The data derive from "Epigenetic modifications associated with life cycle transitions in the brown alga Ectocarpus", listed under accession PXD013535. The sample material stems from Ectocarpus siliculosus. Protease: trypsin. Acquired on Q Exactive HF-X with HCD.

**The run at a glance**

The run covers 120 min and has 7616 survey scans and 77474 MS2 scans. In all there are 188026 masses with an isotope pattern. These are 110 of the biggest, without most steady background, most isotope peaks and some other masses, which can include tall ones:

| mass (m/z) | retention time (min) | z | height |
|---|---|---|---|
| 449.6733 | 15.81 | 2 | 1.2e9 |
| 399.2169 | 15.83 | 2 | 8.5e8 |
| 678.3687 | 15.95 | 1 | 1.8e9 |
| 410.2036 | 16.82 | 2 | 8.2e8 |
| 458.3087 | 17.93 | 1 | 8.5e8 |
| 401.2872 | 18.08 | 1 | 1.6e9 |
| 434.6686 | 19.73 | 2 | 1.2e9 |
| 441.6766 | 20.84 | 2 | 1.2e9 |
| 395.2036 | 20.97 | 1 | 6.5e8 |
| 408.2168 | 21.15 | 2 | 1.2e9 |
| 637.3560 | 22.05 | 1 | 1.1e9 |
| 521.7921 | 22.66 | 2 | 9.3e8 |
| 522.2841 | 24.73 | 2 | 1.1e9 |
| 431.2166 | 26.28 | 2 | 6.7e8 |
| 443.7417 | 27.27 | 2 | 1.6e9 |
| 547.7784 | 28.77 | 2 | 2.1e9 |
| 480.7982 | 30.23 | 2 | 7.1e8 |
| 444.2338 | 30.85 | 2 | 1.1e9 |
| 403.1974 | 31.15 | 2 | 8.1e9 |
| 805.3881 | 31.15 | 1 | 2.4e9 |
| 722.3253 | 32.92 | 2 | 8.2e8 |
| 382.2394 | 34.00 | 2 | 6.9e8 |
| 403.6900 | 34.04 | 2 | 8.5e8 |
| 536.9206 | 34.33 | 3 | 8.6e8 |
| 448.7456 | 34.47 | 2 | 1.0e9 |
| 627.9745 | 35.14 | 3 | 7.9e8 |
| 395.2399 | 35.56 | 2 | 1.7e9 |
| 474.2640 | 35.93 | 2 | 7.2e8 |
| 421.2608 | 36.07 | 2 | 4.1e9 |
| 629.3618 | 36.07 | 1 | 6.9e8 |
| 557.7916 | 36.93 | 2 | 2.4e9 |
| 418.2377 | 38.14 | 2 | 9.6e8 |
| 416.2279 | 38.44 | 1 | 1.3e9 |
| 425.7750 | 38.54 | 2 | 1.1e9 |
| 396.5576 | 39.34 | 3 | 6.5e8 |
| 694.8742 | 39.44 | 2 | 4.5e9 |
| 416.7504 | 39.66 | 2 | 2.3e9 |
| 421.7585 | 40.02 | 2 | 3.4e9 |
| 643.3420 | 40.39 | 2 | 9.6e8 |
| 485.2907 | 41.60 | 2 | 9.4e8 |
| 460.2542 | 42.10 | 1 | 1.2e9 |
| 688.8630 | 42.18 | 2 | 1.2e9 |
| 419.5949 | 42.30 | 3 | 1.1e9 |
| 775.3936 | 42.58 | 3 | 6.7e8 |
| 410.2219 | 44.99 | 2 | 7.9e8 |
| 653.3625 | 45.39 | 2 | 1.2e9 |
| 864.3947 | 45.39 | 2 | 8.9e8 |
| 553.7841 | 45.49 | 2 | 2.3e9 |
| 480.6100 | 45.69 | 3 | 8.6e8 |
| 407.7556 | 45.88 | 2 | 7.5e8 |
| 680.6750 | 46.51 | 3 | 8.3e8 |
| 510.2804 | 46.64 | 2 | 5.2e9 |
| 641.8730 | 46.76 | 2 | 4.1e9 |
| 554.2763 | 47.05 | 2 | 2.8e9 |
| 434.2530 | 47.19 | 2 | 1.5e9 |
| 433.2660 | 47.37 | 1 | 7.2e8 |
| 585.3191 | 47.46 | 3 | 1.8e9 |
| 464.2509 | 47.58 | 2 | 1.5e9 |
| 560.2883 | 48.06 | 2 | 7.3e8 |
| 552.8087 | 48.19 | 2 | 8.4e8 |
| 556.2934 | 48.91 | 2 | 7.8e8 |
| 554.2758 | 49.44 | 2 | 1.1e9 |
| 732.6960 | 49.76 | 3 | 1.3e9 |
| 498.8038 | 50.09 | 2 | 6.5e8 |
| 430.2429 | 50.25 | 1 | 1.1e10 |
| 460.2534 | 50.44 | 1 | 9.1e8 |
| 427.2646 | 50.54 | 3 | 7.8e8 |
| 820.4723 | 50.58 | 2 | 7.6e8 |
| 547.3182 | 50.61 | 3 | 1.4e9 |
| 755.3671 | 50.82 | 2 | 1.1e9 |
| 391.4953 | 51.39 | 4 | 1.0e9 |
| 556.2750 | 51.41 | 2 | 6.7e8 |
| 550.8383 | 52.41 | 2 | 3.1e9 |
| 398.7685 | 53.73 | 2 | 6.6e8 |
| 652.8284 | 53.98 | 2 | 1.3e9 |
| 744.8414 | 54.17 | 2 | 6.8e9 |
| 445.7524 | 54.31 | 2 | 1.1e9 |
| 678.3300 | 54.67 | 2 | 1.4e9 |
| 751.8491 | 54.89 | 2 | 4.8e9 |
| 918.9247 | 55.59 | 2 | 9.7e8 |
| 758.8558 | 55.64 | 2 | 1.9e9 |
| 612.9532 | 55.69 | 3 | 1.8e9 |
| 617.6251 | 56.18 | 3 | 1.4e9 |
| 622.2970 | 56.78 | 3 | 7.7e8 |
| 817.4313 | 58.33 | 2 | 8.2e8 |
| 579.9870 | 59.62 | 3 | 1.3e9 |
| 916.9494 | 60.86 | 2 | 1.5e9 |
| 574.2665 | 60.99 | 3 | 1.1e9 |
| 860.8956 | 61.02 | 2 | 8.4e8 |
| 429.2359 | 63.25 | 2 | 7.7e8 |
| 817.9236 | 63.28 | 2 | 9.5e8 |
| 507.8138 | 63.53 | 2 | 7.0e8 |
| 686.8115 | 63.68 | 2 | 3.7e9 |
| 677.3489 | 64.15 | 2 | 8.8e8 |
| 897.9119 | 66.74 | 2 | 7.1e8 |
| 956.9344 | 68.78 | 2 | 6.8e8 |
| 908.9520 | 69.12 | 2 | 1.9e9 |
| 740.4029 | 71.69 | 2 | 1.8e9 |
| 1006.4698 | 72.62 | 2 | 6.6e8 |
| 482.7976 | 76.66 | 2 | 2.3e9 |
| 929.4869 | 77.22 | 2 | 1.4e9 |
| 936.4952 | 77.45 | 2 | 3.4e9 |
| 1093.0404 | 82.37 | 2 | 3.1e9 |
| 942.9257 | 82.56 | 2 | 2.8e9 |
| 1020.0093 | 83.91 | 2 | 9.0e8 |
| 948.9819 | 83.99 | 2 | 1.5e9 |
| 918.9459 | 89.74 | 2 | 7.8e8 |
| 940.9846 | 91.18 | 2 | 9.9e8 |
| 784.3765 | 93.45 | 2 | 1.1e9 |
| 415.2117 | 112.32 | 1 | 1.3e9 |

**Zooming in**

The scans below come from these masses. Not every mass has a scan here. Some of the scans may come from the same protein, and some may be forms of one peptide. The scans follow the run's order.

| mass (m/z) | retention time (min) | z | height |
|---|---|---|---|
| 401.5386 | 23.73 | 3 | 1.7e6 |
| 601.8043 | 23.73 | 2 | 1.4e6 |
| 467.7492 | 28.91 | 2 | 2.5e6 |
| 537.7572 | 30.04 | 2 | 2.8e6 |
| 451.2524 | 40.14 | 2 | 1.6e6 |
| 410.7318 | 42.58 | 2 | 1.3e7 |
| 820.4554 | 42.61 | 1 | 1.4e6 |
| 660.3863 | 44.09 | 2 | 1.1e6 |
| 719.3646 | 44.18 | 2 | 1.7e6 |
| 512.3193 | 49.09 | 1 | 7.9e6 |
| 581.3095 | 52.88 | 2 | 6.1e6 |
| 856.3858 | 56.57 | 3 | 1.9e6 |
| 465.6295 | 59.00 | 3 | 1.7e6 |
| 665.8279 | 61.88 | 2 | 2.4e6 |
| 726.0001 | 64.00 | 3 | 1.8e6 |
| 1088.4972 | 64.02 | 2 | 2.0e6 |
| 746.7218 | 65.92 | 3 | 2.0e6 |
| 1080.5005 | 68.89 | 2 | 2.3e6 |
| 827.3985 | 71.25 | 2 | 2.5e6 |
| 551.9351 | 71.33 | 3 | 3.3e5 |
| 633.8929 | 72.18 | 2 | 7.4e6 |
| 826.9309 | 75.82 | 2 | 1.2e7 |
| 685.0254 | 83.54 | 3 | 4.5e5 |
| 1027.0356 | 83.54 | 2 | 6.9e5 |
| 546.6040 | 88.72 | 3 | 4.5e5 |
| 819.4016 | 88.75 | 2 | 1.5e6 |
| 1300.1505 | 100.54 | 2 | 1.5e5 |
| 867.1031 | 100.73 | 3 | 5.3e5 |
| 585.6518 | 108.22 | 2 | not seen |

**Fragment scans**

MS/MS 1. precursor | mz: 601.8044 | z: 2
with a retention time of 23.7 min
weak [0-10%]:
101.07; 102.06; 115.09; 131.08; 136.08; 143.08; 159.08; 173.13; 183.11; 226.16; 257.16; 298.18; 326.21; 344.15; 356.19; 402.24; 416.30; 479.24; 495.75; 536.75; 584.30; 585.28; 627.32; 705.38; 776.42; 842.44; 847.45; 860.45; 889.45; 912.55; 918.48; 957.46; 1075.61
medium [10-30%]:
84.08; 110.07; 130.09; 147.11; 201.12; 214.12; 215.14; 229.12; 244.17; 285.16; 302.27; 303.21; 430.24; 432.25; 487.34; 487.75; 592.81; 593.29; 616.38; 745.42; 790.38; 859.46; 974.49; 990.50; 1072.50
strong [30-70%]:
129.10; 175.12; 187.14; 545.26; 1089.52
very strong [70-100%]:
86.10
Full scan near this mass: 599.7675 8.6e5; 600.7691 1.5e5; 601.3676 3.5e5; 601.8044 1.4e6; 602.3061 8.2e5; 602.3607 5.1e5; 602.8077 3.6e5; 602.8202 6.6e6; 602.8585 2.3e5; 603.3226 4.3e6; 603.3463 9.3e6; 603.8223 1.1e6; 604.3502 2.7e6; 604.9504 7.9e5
Annotated peaks: 147.11 y1 | 303.21 y2 | 416.30 y3 | 487.34 y4 | 616.38 y5 | 745.42 y6 | 859.46 y7 | 430.24 y7++ | 974.49 y8 | 487.75 y8++ | 1089.52 y9 | 545.26 y9++ | 229.12 b2 | 344.15 b3 | 129.10 y1-H2O | 130.09 y1-NH3 | 842.44 y7-NH3 | 957.46 y8-NH3 | 1072.50 y9-NH3 | 536.75 y9-NH3++ | 201.12 a2 | 592.81 precursor-H2O++ | 593.29 precursor-NH3++ | 84.08 immonium K-NH3 | 86.10 immonium L/I | 102.06 immonium E
Leading candidate: IDDNEEAIRK
Confidence: firm
Source protein: UMP-CMP kinase (Esi_0064_0085, D8LRC1)

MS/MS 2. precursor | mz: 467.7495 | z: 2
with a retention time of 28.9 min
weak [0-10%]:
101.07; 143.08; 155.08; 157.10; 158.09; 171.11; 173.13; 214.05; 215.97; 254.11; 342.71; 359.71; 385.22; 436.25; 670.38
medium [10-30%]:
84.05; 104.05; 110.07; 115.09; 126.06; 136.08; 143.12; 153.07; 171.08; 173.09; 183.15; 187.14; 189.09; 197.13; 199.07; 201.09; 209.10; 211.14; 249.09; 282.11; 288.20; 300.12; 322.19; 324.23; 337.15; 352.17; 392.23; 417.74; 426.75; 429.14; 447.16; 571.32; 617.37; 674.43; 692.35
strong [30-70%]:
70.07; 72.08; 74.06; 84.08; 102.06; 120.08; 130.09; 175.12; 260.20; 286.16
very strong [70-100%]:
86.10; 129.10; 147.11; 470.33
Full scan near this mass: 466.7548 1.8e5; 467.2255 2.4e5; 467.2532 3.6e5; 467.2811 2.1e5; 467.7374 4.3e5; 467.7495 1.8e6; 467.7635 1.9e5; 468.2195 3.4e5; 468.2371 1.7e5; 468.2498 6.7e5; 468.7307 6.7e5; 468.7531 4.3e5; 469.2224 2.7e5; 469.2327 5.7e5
Annotated peaks: 147.11 y1 | 260.20 y2 | 470.33 y4 | 617.37 y5 | 359.71 y6++ | 129.10 y1-H2O | 130.09 y1-NH3 | 199.07 b2-H2O | 300.12 b3-H2O | 447.16 b4-H2O | 102.06 a1 | 189.09 a2 | 324.23 internal-PII | 70.07 immonium P | 74.06 immonium T | 84.05 immonium E-H2O | 84.08 immonium K-NH3 | 86.10 immonium L/I | 104.05 immonium M
Leading candidate: ESTM[+15.9949]PIIK
Confidence: firm
Source protein: UMP-CMP kinase (Esi_0064_0085, D8LRC1)

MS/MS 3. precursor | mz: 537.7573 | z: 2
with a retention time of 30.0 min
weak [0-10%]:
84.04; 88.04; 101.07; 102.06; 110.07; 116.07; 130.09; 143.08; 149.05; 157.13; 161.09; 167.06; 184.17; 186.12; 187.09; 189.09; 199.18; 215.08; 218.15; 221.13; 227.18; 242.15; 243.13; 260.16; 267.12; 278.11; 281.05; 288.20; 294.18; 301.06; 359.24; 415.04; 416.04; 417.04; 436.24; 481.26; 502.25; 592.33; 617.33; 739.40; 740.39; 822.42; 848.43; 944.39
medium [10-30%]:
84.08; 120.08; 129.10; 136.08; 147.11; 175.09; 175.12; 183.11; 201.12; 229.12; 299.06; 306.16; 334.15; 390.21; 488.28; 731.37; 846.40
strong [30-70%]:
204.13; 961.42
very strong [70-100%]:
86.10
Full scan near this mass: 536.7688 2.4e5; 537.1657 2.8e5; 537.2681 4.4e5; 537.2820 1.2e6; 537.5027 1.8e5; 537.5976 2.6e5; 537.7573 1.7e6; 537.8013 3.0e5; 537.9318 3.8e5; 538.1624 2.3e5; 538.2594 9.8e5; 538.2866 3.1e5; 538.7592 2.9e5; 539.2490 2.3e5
Relative to scan 1, the neutral mass is about 128.09 Da lighter. Shared peaks include that scan's b2. Moved by the same mass: scan 1's y2 to 175.12 (y1 here), y3 to 288.20 (y2 here), y4 to 359.24 (y3 here), y5 to 488.28 (y4 here), y6 to 617.33 (y5 here).
Annotated peaks: 175.12 y1 | 288.20 y2 | 359.24 y3 | 488.28 y4 | 617.33 y5 | 731.37 y6 | 846.40 y7 | 961.42 y8 | 229.12 b2 | 944.39 y8-NH3 | 201.12 a2 | 84.04 immonium E-H2O | 86.10 immonium L/I | 88.04 immonium D | 102.06 immonium E
Leading candidate: IDDNEEAIR
Confidence: firm
Source protein: UMP-CMP kinase (Esi_0064_0085, D8LRC1)

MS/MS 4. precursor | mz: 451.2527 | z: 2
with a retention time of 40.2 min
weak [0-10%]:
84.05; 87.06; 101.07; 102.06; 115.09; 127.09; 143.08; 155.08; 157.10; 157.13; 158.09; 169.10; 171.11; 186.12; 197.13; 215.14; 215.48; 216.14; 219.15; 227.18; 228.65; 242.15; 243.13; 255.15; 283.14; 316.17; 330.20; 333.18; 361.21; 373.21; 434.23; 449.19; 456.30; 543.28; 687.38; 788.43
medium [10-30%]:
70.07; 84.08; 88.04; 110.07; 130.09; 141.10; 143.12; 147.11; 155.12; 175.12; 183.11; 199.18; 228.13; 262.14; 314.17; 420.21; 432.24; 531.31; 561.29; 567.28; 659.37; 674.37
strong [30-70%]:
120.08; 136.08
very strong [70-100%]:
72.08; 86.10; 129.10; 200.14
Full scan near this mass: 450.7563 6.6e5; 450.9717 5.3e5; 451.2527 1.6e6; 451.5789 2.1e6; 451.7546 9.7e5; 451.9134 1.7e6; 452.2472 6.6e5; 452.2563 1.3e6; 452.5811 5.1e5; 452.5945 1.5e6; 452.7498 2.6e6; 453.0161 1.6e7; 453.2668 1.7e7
Annotated peaks: 147.11 y1 | 262.14 y2 | 361.21 y3 | 432.24 y4 | 561.29 y5 | 674.37 y6 | 228.13 b2 | 129.10 y1-H2O | 130.09 y1-NH3 | 543.28 y5-H2O | 87.06 a1 | 200.14 a2 | 143.12 internal-AV-CO | 171.11 internal-AV | 199.18 internal-II-CO | 215.14 internal-IE-CO | 227.18 internal-II | 243.13 internal-IE | 314.17 internal-IEA | 72.08 immonium V | 84.05 immonium E-H2O | 84.08 immonium K-NH3 | 86.10 immonium L/I | 88.04 immonium D | 102.06 immonium E
Leading candidate: NIIEAVDK
Confidence: firm
Source protein: NADP-dependent oxidoreductase domain-containing protein (Esi_0000_0021, D8LAT8)
Another precursor seems to contribute: VGSKPAFVFSGEK, 3+, precursor 451.58. Ions: 157.10 b2 | 333.18 y3 | 420.21 y4 | 567.28 y5 | 687.38 b7

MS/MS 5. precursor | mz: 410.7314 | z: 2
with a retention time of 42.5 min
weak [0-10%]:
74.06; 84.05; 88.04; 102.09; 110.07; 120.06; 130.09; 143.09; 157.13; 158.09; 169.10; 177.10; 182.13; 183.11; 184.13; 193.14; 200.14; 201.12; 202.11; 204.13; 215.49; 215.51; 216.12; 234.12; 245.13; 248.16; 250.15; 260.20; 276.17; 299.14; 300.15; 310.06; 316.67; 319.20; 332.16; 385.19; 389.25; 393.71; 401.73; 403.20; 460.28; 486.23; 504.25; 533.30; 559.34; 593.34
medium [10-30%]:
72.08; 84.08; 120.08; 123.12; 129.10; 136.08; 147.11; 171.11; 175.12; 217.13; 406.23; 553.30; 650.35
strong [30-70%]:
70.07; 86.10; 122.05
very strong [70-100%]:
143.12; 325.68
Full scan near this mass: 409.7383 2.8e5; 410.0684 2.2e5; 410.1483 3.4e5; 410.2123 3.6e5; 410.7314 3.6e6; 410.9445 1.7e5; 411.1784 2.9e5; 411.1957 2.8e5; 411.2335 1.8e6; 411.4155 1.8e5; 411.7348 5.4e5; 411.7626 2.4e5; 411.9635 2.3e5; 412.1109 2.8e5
Annotated peaks: 147.11 y1 | 248.16 y2 | 319.20 y3 | 406.23 y4 | 553.30 y5 | 650.35 y6 | 325.68 y6++ | 171.11 b2 | 129.10 y1-H2O | 130.09 y1-NH3 | 316.67 y6-H2O++ | 250.15 b3-H2O | 143.12 a2 | 217.13 internal-PF-CO | 245.13 internal-PF | 332.16 internal-PFS | 403.20 internal-PFSA | 504.25 internal-PFSAT | 70.07 immonium P | 74.06 immonium T | 84.08 immonium K-NH3 | 86.10 immonium L/I | 120.08 immonium F
Leading candidate: GLPFSATK
Confidence: good
Source protein: Heterogeneous nuclear ribonucleoprotein, putative (Esi_0004_0283, D8LML1)

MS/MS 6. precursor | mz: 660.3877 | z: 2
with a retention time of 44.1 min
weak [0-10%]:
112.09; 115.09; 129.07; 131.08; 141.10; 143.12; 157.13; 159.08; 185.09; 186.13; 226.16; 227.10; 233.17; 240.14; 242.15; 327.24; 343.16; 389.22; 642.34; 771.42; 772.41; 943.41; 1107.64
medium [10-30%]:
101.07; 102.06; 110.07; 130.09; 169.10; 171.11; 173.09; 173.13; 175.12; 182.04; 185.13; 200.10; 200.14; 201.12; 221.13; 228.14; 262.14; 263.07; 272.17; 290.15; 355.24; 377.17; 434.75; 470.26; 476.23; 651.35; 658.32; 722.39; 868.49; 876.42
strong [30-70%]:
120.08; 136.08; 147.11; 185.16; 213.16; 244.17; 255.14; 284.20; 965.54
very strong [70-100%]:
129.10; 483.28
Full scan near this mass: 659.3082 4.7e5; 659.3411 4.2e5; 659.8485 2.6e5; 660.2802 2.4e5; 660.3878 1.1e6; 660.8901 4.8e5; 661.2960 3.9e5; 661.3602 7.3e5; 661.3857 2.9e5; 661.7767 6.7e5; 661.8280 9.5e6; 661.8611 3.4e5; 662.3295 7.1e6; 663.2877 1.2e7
Annotated peaks: 147.11 y1 | 244.17 y2 | 868.49 y10 | 434.75 y10++ | 965.54 y11 | 483.28 y11++ | 213.16 b2 | 284.20 b3 | 355.24 b4 | 129.10 y1-H2O | 130.09 y1-NH3 | 226.16 y2-H2O | 185.16 a2 | 327.24 a4 | 240.14 internal-AAP | 242.15 internal-VAA
Leading candidate: LVAAPPAATAAAAPK
Confidence: good
Source protein: Amino acid transporter transmembrane domain-containing protein (Esi_0008_0216, D7G755)

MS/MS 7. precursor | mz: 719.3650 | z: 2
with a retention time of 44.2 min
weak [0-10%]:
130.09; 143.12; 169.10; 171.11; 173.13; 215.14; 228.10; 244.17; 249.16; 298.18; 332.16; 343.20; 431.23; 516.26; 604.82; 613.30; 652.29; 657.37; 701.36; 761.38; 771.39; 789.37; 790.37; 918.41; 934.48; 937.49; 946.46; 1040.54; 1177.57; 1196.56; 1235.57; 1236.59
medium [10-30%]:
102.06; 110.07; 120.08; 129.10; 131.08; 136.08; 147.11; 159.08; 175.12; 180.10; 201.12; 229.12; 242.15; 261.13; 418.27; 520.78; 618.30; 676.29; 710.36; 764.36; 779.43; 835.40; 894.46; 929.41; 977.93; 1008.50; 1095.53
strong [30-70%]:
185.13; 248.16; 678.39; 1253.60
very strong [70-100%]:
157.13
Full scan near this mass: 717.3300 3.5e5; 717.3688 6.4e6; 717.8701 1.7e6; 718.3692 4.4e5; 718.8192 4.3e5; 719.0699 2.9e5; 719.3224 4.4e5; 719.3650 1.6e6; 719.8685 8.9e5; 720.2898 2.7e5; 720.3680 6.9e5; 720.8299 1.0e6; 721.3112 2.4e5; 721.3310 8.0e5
Annotated peaks: 147.11 y1 | 248.16 y2 | 418.27 y4 | 678.39 y6 | 779.43 y7 | 894.46 y8 | 1008.50 y9 | 1095.53 y10 | 1253.60 y12 | 185.13 b2 | 242.15 b3 | 343.20 b4 | 129.10 y1-H2O | 130.09 y1-NH3 | 1236.59 y12-NH3 | 618.30 y12-H2O++ | 157.13 a2 | 710.36 precursor-H2O++ | 131.08 internal-GT-CO | 143.12 internal-IG-CO | 159.08 internal-GT | 171.11 internal-IG | 215.14 internal-IT | 431.23 internal-PYGI | 136.08 immonium Y
Leading candidate: AIGTSNDTPYGITK
Confidence: firm
Source protein: NADP-dependent oxidoreductase domain-containing protein (Esi_0000_0021, D8LAT8)

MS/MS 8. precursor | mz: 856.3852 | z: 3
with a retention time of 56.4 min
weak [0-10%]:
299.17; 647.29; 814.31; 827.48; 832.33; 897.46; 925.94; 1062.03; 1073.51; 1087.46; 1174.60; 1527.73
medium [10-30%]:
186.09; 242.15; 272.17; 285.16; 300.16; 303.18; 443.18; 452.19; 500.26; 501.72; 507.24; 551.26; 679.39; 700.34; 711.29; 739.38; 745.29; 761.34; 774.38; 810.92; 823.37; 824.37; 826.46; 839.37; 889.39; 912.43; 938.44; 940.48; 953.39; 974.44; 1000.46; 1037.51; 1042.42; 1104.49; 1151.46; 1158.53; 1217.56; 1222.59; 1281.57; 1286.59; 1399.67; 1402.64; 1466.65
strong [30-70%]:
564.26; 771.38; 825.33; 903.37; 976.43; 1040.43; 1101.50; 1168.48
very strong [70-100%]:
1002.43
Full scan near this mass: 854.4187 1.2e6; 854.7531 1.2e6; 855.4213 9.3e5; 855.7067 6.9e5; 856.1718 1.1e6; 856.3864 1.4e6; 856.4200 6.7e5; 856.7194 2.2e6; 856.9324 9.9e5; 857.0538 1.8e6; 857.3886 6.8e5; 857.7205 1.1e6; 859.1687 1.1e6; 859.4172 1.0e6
Annotated peaks: 303.18 y2 | 711.29 y6 | 825.33 y7 | 953.39 y8 | 1040.43 y9 | 1168.48 y10 | 1281.57 y11 | 1466.65 y13 | 832.33 b6 | 903.37 b7 | 452.19 b7++ | 1002.43 b8 | 501.72 b8++ | 1101.50 b9 | 551.26 b9++ | 1158.53 b10 | 1286.59 b11 | 1399.67 b12 | 700.34 b12++ | 1527.73 b13 | 1151.46 y10-NH3 | 824.37 y15-NH3++ | 814.31 b6-H2O | 839.37 b7-CH4SO | 443.18 b7-H2O++ | 938.44 b8-CH4SO | 1037.51 b9-CH4SO | 1222.59 b11-CH4SO | 974.44 a8 | 1073.51 a9 | 186.09 internal-GQ | 242.15 internal-QL | 285.16 internal-VGQ | 299.17 internal-GQL
Leading candidate: RM[+15.9949]DYYSAVVGQLQSQNMGGM[+31.9898]QR
Confidence: tentative
Close rivals: RM[+15.9949]DYYSAVVGQLQSQNM[+31.9898]GGMQR (speculative)
Source protein: Heterogeneous nuclear ribonucleoprotein, putative (Esi_0004_0283, D8LML1)

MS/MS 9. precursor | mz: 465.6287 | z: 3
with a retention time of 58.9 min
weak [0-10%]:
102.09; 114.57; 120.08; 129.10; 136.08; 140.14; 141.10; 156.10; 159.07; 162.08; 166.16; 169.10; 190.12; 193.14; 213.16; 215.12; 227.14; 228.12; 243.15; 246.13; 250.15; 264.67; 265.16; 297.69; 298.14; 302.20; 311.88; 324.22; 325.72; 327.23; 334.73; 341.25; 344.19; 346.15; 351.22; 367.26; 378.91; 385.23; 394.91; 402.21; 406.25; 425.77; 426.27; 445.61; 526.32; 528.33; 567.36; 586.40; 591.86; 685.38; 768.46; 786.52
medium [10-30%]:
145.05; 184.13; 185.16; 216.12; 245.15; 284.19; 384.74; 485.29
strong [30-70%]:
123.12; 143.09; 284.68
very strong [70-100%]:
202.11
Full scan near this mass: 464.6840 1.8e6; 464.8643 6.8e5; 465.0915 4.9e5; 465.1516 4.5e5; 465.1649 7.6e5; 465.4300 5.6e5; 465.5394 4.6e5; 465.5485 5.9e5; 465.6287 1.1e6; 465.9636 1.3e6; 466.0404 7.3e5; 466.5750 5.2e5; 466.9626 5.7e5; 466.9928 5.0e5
Annotated peaks: 586.40 y5 | 786.52 y7 | 591.86 y11++ | 394.91 y11+++ | 213.16 b2 | 129.10 y1-H2O | 334.73 y6-NH3++ | 185.16 a2
Leading candidate: IVPAEVTVGLLRK
Confidence: good
Source protein: UMP-CMP kinase (Esi_0064_0085, D8LRC1)

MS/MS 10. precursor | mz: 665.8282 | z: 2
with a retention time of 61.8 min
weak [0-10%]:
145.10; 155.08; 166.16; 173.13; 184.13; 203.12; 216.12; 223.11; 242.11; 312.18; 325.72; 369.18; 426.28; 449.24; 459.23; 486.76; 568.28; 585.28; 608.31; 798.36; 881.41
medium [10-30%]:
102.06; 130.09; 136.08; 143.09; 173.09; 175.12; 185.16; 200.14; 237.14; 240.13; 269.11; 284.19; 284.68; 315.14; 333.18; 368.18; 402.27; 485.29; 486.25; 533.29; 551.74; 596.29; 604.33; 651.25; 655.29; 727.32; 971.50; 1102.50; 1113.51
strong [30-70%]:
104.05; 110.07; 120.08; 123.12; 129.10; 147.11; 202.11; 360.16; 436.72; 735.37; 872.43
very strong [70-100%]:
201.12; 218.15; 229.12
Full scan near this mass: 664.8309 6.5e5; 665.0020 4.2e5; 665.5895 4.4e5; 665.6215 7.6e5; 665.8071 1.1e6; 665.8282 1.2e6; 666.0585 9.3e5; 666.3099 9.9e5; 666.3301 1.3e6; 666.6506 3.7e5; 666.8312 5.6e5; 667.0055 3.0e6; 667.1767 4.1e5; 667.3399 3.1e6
Annotated peaks: none made
Leading candidate: no reliable match

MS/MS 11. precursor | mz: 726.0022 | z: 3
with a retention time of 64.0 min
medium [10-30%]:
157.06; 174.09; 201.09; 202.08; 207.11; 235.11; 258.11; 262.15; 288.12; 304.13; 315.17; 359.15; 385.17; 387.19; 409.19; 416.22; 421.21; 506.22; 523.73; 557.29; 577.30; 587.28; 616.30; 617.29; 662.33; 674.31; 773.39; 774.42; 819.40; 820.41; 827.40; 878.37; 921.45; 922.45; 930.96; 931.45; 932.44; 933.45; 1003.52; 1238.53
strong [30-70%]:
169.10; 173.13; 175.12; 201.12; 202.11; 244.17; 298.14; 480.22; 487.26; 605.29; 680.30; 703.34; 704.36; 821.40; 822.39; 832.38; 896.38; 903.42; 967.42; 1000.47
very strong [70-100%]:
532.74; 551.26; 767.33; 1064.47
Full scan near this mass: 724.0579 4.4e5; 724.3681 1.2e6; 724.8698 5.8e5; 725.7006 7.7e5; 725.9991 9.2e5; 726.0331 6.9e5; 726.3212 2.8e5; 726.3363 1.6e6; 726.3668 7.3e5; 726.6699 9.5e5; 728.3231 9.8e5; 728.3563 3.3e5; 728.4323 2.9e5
Annotated peaks: 175.12 y1 | 262.15 y2 | 409.19 y3 | 480.22 y4 | 551.26 y5 | 680.30 y6 | 767.33 y7 | 896.38 y8 | 967.42 y9 | 1064.47 y10 | 532.74 y10++ | 1238.53 y12 | 201.12 b2 | 387.19 b4 | 605.29 b6 | 704.36 b7 | 416.22 y4-CH4SO | 487.26 y5-CH4SO | 616.30 y6-CH4SO | 703.34 y7-CH4SO | 832.38 y8-CH4SO | 878.37 y8-H2O | 903.42 y9-CH4SO | 1000.47 y10-CH4SO | 523.73 y10-H2O++ | 587.28 b6-H2O | 773.39 b8-H2O | 173.13 a2 | 577.30 a6 | 169.10 internal-PA | 201.09 internal-EA | 207.11 internal-SF-CO | 235.11 internal-SF | 258.11 internal-GEA | 298.14 internal-PAE | 359.15 internal-TGEA | 385.17 internal-SPAE | 421.21 internal-VSFS
Leading candidate: VTGEAFVSFSSPAESEAAM[+15.9949]SR
Confidence: firm
Source protein: Heterogeneous nuclear ribonucleoprotein, putative (Esi_0004_0283, D8LML1)

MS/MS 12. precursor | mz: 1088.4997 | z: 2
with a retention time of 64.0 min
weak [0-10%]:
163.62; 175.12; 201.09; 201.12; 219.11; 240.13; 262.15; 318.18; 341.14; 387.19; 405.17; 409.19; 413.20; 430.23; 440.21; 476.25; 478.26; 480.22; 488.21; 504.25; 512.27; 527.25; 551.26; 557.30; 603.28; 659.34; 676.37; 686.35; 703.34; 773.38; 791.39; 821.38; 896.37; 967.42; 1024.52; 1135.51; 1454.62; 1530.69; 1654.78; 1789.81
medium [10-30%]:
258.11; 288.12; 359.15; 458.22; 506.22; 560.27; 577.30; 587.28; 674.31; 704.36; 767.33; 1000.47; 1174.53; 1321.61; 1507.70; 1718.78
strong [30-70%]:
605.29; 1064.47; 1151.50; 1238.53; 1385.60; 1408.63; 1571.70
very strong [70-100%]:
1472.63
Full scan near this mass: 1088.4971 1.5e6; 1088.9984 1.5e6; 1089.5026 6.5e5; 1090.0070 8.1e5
Same neutral mass as scan 11, at another charge and at about the same time. Shared peaks include scan 11's y3, y4, y5, y7, y8, y9, y10 and y12.
Annotated peaks: 175.12 y1 | 262.15 y2 | 409.19 y3 | 480.22 y4 | 551.26 y5 | 767.33 y7 | 896.37 y8 | 967.42 y9 | 1064.47 y10 | 1151.50 y11 | 1238.53 y12 | 1385.60 y13 | 1472.63 y14 | 1571.70 y15 | 1718.78 y16 | 1789.81 y17 | 201.12 b2 | 387.19 b4 | 458.22 b5 | 605.29 b6 | 704.36 b7 | 791.39 b8 | 703.34 y7-CH4SO | 1000.47 y10-CH4SO | 1174.53 y12-CH4SO | 1321.61 y13-CH4SO | 1408.63 y14-CH4SO | 1454.62 y14-H2O | 1507.70 y15-CH4SO | 1654.78 y16-CH4SO | 240.13 b3-H2O | 440.21 b5-H2O | 587.28 b6-H2O | 686.35 b7-H2O | 773.38 b8-H2O | 430.23 a5 | 577.30 a6 | 676.37 a7 | 201.09 internal-EA | 219.11 internal-AF | 258.11 internal-GEA | 288.12 internal-TGE | 318.18 internal-AFV | 359.15 internal-TGEA
Leading candidate: VTGEAFVSFSSPAESEAAM[+15.9949]SR
Confidence: firm
Source protein: Heterogeneous nuclear ribonucleoprotein, putative (Esi_0004_0283, D8LML1)

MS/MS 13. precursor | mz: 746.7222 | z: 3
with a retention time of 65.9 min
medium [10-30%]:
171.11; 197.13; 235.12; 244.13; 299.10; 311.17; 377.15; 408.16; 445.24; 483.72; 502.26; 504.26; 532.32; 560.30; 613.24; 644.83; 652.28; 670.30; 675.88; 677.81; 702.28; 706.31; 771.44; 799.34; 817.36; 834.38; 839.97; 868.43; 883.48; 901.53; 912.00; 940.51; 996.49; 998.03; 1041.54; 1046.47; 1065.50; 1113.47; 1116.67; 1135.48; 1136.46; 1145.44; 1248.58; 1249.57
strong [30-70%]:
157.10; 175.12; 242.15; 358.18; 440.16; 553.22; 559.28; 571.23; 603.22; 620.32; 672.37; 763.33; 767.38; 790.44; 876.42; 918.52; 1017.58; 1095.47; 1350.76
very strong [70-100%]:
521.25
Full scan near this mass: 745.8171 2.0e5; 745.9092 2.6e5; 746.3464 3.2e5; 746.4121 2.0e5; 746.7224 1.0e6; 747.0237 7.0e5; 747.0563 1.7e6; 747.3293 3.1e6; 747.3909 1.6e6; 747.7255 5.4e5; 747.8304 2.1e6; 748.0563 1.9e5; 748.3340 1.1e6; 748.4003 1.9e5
Annotated peaks: 445.24 y5 | 502.26 y6 | 559.28 y7 | 672.37 y8 | 771.44 y9 | 1017.58 y11 | 1350.76 y14 | 675.88 y14++ | 790.44 y17++ | 839.97 y18++ | 883.48 y19++ | 912.00 y20++ | 940.51 y21++ | 998.03 y22++ | 1041.54 y23++ | 157.10 b2 | 244.13 b3
Leading candidate: GVSN[+0.9840]GGSVGATPHVVFVLGGPGSGK
Confidence: firm
Source protein: UMP-CMP kinase (Esi_0064_0085, D8LRC1)

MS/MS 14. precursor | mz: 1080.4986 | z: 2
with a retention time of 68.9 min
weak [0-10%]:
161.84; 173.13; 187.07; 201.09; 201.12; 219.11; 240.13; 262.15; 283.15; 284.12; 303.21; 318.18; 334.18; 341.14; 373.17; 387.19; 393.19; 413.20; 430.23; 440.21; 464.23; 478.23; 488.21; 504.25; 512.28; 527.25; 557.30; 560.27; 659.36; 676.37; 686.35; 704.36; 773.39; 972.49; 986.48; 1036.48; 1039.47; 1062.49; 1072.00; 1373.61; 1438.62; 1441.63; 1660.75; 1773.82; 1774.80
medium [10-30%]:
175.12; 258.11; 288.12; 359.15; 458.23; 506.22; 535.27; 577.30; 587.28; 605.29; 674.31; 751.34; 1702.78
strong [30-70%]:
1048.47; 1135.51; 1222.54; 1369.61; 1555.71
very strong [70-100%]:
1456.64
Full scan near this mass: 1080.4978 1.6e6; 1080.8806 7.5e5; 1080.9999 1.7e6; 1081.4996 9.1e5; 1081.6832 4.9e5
Compared with scan 11, this peptide measures about 16.00 Da lighter. The peaks in common include scan 11's b2, b4, b6, b7, y1 and y2. Moved by the same mass: that scan's y3 to 393.19, y4 to 464.23, y5 to 535.27, y7 to 751.34, y10 to 1048.47.
Annotated peaks: 175.12 y1 | 262.15 y2 | 393.19 y3 | 464.23 y4 | 535.27 y5 | 751.34 y7 | 1048.47 y10 | 1135.51 y11 | 1222.54 y12 | 1369.61 y13 | 1456.64 y14 | 1555.71 y15 | 1702.78 y16 | 1773.82 y17 | 201.12 b2 | 387.19 b4 | 458.23 b5 | 605.29 b6 | 704.36 b7 | 1438.62 y14-H2O | 240.13 b3-H2O | 440.21 b5-H2O | 587.28 b6-H2O | 686.35 b7-H2O | 773.39 b8-H2O | 173.13 a2 | 430.23 a5 | 577.30 a6 | 676.37 a7 | 1072.00 precursor-NH3++ | 187.07 internal-GE | 201.09 internal-EA | 219.11 internal-AF | 258.11 internal-GEA | 288.12 internal-TGE | 318.18 internal-AFV | 334.18 internal-FVS
Leading candidate: VTGEAFVSFSSPAESEAAMSR
Confidence: firm
Source protein: Heterogeneous nuclear ribonucleoprotein, putative (Esi_0004_0283, D8LML1)

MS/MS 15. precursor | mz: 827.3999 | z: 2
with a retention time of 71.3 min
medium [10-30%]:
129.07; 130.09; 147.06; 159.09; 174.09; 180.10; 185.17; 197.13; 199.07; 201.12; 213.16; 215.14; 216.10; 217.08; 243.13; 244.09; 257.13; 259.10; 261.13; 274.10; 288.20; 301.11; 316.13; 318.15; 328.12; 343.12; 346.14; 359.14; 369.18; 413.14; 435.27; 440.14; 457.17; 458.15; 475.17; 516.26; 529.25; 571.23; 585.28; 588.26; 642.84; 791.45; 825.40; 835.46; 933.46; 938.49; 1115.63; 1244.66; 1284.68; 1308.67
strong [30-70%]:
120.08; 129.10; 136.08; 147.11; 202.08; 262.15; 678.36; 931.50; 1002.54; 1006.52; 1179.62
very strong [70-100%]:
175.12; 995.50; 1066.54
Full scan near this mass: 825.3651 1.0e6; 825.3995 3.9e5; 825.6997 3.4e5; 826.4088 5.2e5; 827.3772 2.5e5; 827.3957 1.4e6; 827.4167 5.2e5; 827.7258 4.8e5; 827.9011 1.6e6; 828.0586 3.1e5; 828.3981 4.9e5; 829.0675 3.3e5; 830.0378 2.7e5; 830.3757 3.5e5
Annotated peaks: 175.12 y1 | 288.20 y2 | 435.27 y3 | 678.36 y5 | 791.45 y6 | 938.49 y7 | 995.50 y8 | 1066.54 y9 | 1179.62 y10 | 1308.67 y11 | 202.08 b2 | 259.10 b3 | 346.14 b4 | 588.26 b6 | 931.50 y8-CH4SO | 1002.54 y9-CH4SO | 1115.63 y10-CH4SO | 1244.66 y11-CH4SO | 328.12 b4-H2O | 457.17 b5-H2O | 458.15 b5-NH3 | 571.23 b6-NH3 | 174.09 a2 | 129.07 internal-AG | 199.07 internal-SE-H2O | 215.14 internal-EL-CO | 217.08 internal-SE | 243.13 internal-EL | 244.09 internal-NE | 261.13 internal-M[+15.9949]I | 318.15 internal-GM[+15.9949]I | 120.08 immonium F
Leading candidate: NSGSELAGM[+15.9949]INEFIR
Confidence: firm
Source protein: UMP-CMP kinase (Esi_0064_0085, D8LRC1)

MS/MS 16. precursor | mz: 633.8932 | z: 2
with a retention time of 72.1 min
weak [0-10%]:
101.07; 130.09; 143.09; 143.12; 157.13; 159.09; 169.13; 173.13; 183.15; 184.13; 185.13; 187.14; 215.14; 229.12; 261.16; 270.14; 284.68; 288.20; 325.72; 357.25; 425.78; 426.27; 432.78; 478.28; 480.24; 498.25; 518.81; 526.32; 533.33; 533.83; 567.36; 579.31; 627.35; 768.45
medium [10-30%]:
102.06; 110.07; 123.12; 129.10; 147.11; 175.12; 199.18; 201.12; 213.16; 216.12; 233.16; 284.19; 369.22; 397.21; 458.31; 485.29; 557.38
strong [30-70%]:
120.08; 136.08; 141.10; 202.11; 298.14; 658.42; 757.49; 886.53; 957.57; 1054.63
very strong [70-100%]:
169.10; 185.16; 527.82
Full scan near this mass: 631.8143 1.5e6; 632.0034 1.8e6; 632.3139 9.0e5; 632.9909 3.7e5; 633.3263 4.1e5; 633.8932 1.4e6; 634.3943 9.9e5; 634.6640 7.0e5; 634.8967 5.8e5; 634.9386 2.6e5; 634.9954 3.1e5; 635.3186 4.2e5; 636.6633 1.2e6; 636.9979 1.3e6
Against scan 9, this peptide measures about 128.09 Da lighter. Recurring here: that scan's b2. Moved by the same mass, divided by the ion's charge: scan 9's y5 to 458.31 (y4 here), y7 to 658.42 (y6 here), y11++ to 527.82 (y10++ here).
Annotated peaks: 175.12 y1 | 288.20 y2 | 458.31 y4 | 557.38 y5 | 658.42 y6 | 757.49 y7 | 886.53 y8 | 957.57 y9 | 1054.63 y10 | 527.82 y10++ | 213.16 b2 | 518.81 y10-H2O++ | 185.16 a2 | 141.10 internal-PA-CO | 169.10 internal-PA | 173.13 internal-VT-CO | 201.12 internal-VT | 229.12 internal-EV | 298.14 internal-PAE | 397.21 internal-VPAE | 102.06 immonium E
Leading candidate: IVPAEVTVGLLR
Confidence: firm
Source protein: UMP-CMP kinase (Esi_0064_0085, D8LRC1)

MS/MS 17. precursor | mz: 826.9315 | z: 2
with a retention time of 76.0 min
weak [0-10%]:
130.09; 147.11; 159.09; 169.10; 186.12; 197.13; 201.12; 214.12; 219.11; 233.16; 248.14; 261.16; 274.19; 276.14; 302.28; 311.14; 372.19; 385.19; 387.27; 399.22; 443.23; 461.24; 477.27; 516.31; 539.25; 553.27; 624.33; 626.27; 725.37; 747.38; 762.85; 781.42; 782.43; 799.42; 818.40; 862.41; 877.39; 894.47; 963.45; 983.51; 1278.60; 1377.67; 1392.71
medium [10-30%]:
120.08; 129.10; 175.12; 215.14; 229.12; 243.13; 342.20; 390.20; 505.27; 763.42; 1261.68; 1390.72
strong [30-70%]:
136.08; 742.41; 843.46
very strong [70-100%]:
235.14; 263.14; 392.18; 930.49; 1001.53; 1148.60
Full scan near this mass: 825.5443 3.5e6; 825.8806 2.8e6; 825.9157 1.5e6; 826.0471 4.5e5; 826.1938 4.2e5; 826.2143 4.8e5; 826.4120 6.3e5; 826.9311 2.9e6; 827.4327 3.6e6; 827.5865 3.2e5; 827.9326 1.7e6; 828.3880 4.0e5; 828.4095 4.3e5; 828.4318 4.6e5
Annotated peaks: 175.12 y1 | 274.19 y2 | 387.27 y3 | 516.31 y4 | 742.41 y6 | 843.46 y7 | 930.49 y8 | 1001.53 y9 | 1148.60 y10 | 1261.68 y11 | 1390.72 y12 | 263.14 b2 | 392.18 b3 | 505.27 b4 | 235.14 a2 | 477.27 a4 | 201.12 internal-VE-CO | 215.14 internal-EL-CO | 219.11 internal-FA | 229.12 internal-VE | 233.16 internal-LF-CO | 243.13 internal-EL | 261.16 internal-LF | 342.20 internal-VEL | 372.19 internal-ELF-H2O | 390.20 internal-ELF | 461.24 internal-ELFA | 120.08 immonium F | 136.08 immonium Y
Leading candidate: YVELFASTPEEIVR
Confidence: firm
Source protein: Heterogeneous nuclear ribonucleoprotein, putative (Esi_0004_0283, D8LML1)

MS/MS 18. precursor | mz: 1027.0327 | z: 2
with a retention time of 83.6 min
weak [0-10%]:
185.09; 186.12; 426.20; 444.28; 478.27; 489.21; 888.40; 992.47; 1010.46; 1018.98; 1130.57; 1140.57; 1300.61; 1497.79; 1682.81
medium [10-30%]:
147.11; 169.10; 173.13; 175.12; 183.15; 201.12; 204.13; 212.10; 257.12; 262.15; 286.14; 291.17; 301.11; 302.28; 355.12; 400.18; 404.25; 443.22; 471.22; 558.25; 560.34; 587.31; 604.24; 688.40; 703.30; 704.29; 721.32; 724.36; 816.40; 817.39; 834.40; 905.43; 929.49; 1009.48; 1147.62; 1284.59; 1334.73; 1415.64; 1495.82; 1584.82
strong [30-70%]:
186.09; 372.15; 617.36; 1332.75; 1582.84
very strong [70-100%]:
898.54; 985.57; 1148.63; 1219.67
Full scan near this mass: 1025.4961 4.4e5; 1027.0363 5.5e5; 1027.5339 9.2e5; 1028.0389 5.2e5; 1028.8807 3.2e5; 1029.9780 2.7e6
Annotated peaks: 147.11 y1 | 204.13 y2 | 291.17 y3 | 404.25 y4 | 560.34 y6 | 617.36 y7 | 688.40 y8 | 898.54 y10 | 985.57 y11 | 1148.63 y12 | 1219.67 y13 | 1332.75 y14 | 1495.82 y15 | 1582.84 y16 | 186.09 b2 | 257.12 b3 | 372.15 b4 | 471.22 b5 | 558.25 b6 | 721.32 b7 | 834.40 b8 | 905.43 b9 | 186.12 y2-H2O | 355.12 b4-NH3 | 703.30 b7-H2O | 704.29 b7-NH3 | 816.40 b8-H2O | 888.40 b9-NH3 | 443.22 a5 | 173.13 internal-LS-CO | 185.09 internal-SP | 201.12 internal-LS | 286.14 internal-ADV | 301.11 internal-NAD | 400.18 internal-NADV
Leading candidate: ANADVSYLAYSPLAGGVLSGK
Confidence: firm
Source protein: NADP-dependent oxidoreductase domain-containing protein (Esi_0000_0021, D8LAT8)

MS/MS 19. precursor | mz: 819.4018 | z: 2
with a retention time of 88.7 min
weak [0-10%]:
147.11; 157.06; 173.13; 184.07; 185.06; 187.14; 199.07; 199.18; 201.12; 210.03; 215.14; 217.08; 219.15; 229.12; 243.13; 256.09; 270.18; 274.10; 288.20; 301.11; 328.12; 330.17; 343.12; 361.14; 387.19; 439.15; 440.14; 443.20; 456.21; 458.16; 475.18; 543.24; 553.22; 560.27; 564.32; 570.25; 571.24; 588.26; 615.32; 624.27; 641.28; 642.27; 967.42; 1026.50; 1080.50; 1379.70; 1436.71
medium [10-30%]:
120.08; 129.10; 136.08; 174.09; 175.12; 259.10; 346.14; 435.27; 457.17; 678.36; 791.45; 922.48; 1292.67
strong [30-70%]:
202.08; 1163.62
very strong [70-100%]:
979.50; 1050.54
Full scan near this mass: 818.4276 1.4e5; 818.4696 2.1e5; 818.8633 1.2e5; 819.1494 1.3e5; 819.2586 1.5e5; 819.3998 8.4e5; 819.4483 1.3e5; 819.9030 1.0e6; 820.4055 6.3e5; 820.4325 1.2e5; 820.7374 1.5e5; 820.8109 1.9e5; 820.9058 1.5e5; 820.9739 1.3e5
Against scan 15, this peptide measures about 16.00 Da lighter. The peaks in common include that scan's b3, b4, b6, y1, y2, y3, y5 and y6. Moved by the same mass: that scan's y7 to 922.48, y8 to 979.50, y9 to 1050.54, y10 to 1163.62, y11 to 1292.67.
Annotated peaks: 175.12 y1 | 288.20 y2 | 435.27 y3 | 564.32 y4 | 678.36 y5 | 791.45 y6 | 922.48 y7 | 979.50 y8 | 1050.54 y9 | 1163.62 y10 | 1292.67 y11 | 1379.70 y12 | 1436.71 y13 | 202.08 b2 | 259.10 b3 | 346.14 b4 | 475.18 b5 | 588.26 b6 | 184.07 b2-H2O | 185.06 b2-NH3 | 328.12 b4-H2O | 457.17 b5-H2O | 458.16 b5-NH3 | 570.25 b6-H2O | 571.24 b6-NH3 | 642.27 b7-NH3 | 174.09 a2 | 560.27 a6 | 199.07 internal-SE-H2O | 215.14 internal-EL-CO | 217.08 internal-SE | 243.13 internal-EL | 256.09 internal-GSE-H2O | 274.10 internal-GSE | 330.17 internal-SEL | 361.14 internal-SGSE | 387.19 internal-GSEL | 120.08 immonium F
Leading candidate: NSGSELAGMINEFIR
Confidence: firm
Source protein: UMP-CMP kinase (Esi_0064_0085, D8LRC1)

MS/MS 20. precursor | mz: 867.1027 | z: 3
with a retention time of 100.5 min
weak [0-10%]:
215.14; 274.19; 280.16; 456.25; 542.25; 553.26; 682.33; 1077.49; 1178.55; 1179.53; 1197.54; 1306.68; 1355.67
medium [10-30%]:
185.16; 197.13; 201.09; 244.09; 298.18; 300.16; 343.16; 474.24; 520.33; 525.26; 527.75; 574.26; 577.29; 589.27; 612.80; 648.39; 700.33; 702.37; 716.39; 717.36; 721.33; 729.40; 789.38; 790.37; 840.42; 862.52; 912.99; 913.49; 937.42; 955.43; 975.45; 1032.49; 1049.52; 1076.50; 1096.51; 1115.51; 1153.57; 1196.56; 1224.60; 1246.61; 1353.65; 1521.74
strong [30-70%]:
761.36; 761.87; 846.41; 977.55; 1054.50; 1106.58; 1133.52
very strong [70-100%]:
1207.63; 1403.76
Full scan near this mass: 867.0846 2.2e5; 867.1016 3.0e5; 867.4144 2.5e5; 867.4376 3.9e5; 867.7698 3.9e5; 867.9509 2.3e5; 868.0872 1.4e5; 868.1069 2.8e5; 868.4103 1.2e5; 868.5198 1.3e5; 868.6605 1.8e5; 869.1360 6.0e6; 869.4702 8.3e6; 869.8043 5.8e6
Annotated peaks: 274.19 y2 | 520.33 y4 | 648.39 y5 | 862.52 y7 | 977.55 y8 | 1106.58 y9 | 1207.63 y10 | 1403.76 y12 | 702.37 y12++ | 244.09 b2 | 343.16 b3 | 456.25 b4 | 717.36 b6 | 1049.52 b9 | 1196.56 b10 | 553.26 b5-NH3 | 700.33 b6-NH3 | 846.41 b7-H2O | 975.45 b8-NH3 | 1032.49 b9-NH3 | 1178.55 b10-H2O | 1179.53 b10-NH3 | 197.13 internal-PV | 215.14 internal-TI | 280.16 internal-PVT-H2O | 298.18 internal-PVT | 542.25 internal-PVTED
Leading candidate: QDVLNFFQGM[+15.9949]PVTEDTIQFVVR
Confidence: firm
Source protein: Heterogeneous nuclear ribonucleoprotein, putative (Esi_0004_0283, D8LML1)

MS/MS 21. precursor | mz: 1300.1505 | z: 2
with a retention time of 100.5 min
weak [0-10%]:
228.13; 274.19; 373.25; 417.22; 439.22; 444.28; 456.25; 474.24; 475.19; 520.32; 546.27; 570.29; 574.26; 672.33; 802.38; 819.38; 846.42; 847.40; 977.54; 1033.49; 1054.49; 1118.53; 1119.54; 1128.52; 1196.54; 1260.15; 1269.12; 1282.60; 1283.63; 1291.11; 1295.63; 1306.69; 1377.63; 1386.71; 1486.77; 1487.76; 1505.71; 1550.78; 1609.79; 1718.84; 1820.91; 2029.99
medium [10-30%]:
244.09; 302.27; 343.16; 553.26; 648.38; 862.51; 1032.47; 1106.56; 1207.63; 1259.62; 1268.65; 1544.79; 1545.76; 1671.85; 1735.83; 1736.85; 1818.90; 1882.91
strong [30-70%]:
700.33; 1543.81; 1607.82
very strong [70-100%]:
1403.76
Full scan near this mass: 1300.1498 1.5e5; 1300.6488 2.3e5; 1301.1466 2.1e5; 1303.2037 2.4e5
Same neutral mass as scan 20, at another charge and at about the same time. Recurring here: scan 20's y2, y4, y5, y7, y8, y9, y10 and y12.
Annotated peaks: 274.19 y2 | 373.25 y3 | 520.32 y4 | 648.38 y5 | 862.51 y7 | 977.54 y8 | 1106.56 y9 | 1207.63 y10 | 1306.69 y11 | 1403.76 y12 | 1550.78 y13 | 1607.82 y14 | 1882.91 y16 | 2029.99 y17 | 244.09 b2 | 343.16 b3 | 456.25 b4 | 570.29 b5 | 1196.54 b10 | 1386.71 y12-NH3 | 1543.81 y14-CH4SO | 1718.84 y15-NH3 | 439.22 b4-NH3 | 553.26 b5-NH3 | 700.33 b6-NH3 | 846.42 b7-H2O | 847.40 b7-NH3 | 1032.47 b9-NH3 | 228.13 internal-LN
Leading candidate: QDVLNFFQGM[+15.9949]PVTEDTIQFVVR
Confidence: firm
Source protein: Heterogeneous nuclear ribonucleoprotein, putative (Esi_0004_0283, D8LML1)

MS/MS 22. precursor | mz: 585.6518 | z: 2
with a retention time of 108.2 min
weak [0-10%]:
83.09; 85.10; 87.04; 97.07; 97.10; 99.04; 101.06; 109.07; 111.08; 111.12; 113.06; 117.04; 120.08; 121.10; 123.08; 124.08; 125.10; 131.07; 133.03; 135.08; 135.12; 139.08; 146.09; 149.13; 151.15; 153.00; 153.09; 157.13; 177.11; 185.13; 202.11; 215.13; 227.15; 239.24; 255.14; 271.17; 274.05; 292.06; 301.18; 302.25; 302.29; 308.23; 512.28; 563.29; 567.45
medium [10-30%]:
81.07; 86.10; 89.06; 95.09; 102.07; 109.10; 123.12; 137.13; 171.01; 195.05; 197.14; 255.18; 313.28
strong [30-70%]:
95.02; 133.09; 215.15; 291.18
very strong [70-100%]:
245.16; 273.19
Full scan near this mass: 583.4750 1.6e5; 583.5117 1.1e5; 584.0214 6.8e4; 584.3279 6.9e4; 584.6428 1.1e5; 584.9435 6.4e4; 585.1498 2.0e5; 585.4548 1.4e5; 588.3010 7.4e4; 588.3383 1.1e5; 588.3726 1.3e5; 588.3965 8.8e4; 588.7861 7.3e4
Annotated peaks: none made
Leading candidate: no peptide assigned

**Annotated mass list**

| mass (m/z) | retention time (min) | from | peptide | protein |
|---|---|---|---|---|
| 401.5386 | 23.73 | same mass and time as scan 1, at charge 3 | IDDNEEAIRK | UMP-CMP kinase (D8LRC1) |
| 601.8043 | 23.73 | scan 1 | IDDNEEAIRK | UMP-CMP kinase (D8LRC1) |
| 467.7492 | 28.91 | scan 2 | ESTM[+15.9949]PIIK | UMP-CMP kinase (D8LRC1) |
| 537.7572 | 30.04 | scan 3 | IDDNEEAIR | UMP-CMP kinase (D8LRC1) |
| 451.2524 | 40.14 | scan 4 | NIIEAVDK | NADP-dependent oxidoreductase domain-containing protein (D8LAT8) |
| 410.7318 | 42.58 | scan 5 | GLPFSATK | Heterogeneous nuclear ribonucleoprotein, putative (D8LML1) |
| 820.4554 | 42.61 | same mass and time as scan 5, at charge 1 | GLPFSATK | Heterogeneous nuclear ribonucleoprotein, putative (D8LML1) |
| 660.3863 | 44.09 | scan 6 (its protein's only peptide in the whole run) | LVAAPPAATAAAAPK | Amino acid transporter transmembrane domain-containing protein (D7G755) (rests on one peptide) |
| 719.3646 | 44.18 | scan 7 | AIGTSNDTPYGITK | NADP-dependent oxidoreductase domain-containing protein (D8LAT8) |
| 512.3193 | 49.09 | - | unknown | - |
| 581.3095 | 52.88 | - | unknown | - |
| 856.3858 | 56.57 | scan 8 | RM[+15.9949]DYYSAVVGQLQSQNMGGM[+31.9898]QR (site uncertain) | Heterogeneous nuclear ribonucleoprotein, putative (D8LML1) |
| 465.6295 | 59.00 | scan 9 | IVPAEVTVGLLRK | UMP-CMP kinase (D8LRC1) |
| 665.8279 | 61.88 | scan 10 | unknown | - |
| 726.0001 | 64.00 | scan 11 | VTGEAFVSFSSPAESEAAM[+15.9949]SR | Heterogeneous nuclear ribonucleoprotein, putative (D8LML1) |
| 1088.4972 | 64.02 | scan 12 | VTGEAFVSFSSPAESEAAM[+15.9949]SR | Heterogeneous nuclear ribonucleoprotein, putative (D8LML1) |
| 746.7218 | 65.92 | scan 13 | GVSN[+0.9840]GGSVGATPHVVFVLGGPGSGK | UMP-CMP kinase (D8LRC1) |
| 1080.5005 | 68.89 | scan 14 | VTGEAFVSFSSPAESEAAMSR | Heterogeneous nuclear ribonucleoprotein, putative (D8LML1) |
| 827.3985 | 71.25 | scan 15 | NSGSELAGM[+15.9949]INEFIR | UMP-CMP kinase (D8LRC1) |
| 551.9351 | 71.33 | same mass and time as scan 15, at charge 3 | NSGSELAGM[+15.9949]INEFIR | UMP-CMP kinase (D8LRC1) |
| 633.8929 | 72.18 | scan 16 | IVPAEVTVGLLR | UMP-CMP kinase (D8LRC1) |
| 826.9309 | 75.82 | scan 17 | YVELFASTPEEIVR | Heterogeneous nuclear ribonucleoprotein, putative (D8LML1) |
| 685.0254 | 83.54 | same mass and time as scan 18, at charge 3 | ANADVSYLAYSPLAGGVLSGK | NADP-dependent oxidoreductase domain-containing protein (D8LAT8) |
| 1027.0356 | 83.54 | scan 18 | ANADVSYLAYSPLAGGVLSGK | NADP-dependent oxidoreductase domain-containing protein (D8LAT8) |
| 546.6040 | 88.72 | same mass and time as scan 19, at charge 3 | NSGSELAGMINEFIR | UMP-CMP kinase (D8LRC1) |
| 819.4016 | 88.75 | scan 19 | NSGSELAGMINEFIR | UMP-CMP kinase (D8LRC1) |
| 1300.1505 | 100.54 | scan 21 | QDVLNFFQGM[+15.9949]PVTEDTIQFVVR | Heterogeneous nuclear ribonucleoprotein, putative (D8LML1) |
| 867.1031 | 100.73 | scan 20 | QDVLNFFQGM[+15.9949]PVTEDTIQFVVR | Heterogeneous nuclear ribonucleoprotein, putative (D8LML1) |
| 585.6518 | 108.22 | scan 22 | unknown | - |

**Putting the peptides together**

- Scans 1, 2, 3, 9, 13, 15, 16 and 19: 7 peptides of UMP-CMP kinase (Esi_0064_0085, D8LRC1). These scans cover residues 43-67, 96-110, 114-126, 189-198 and 205-212 of its 244 residues.
- Scans 4, 7 and 18: 3 peptides of NADP-dependent oxidoreductase domain-containing protein (Esi_0000_0021, D8LAT8). These scans cover residues 130-137, 198-211 and 251-271 of its 397 residues.
- Scans 5, 8, 11, 12, 14, 17, 20 and 21: 5 peptides of Heterogeneous nuclear ribonucleoprotein, putative (Esi_0004_0283, D8LML1). These scans cover residues 165-186, 224-253, 258-278 and 287-300 of its 305 residues.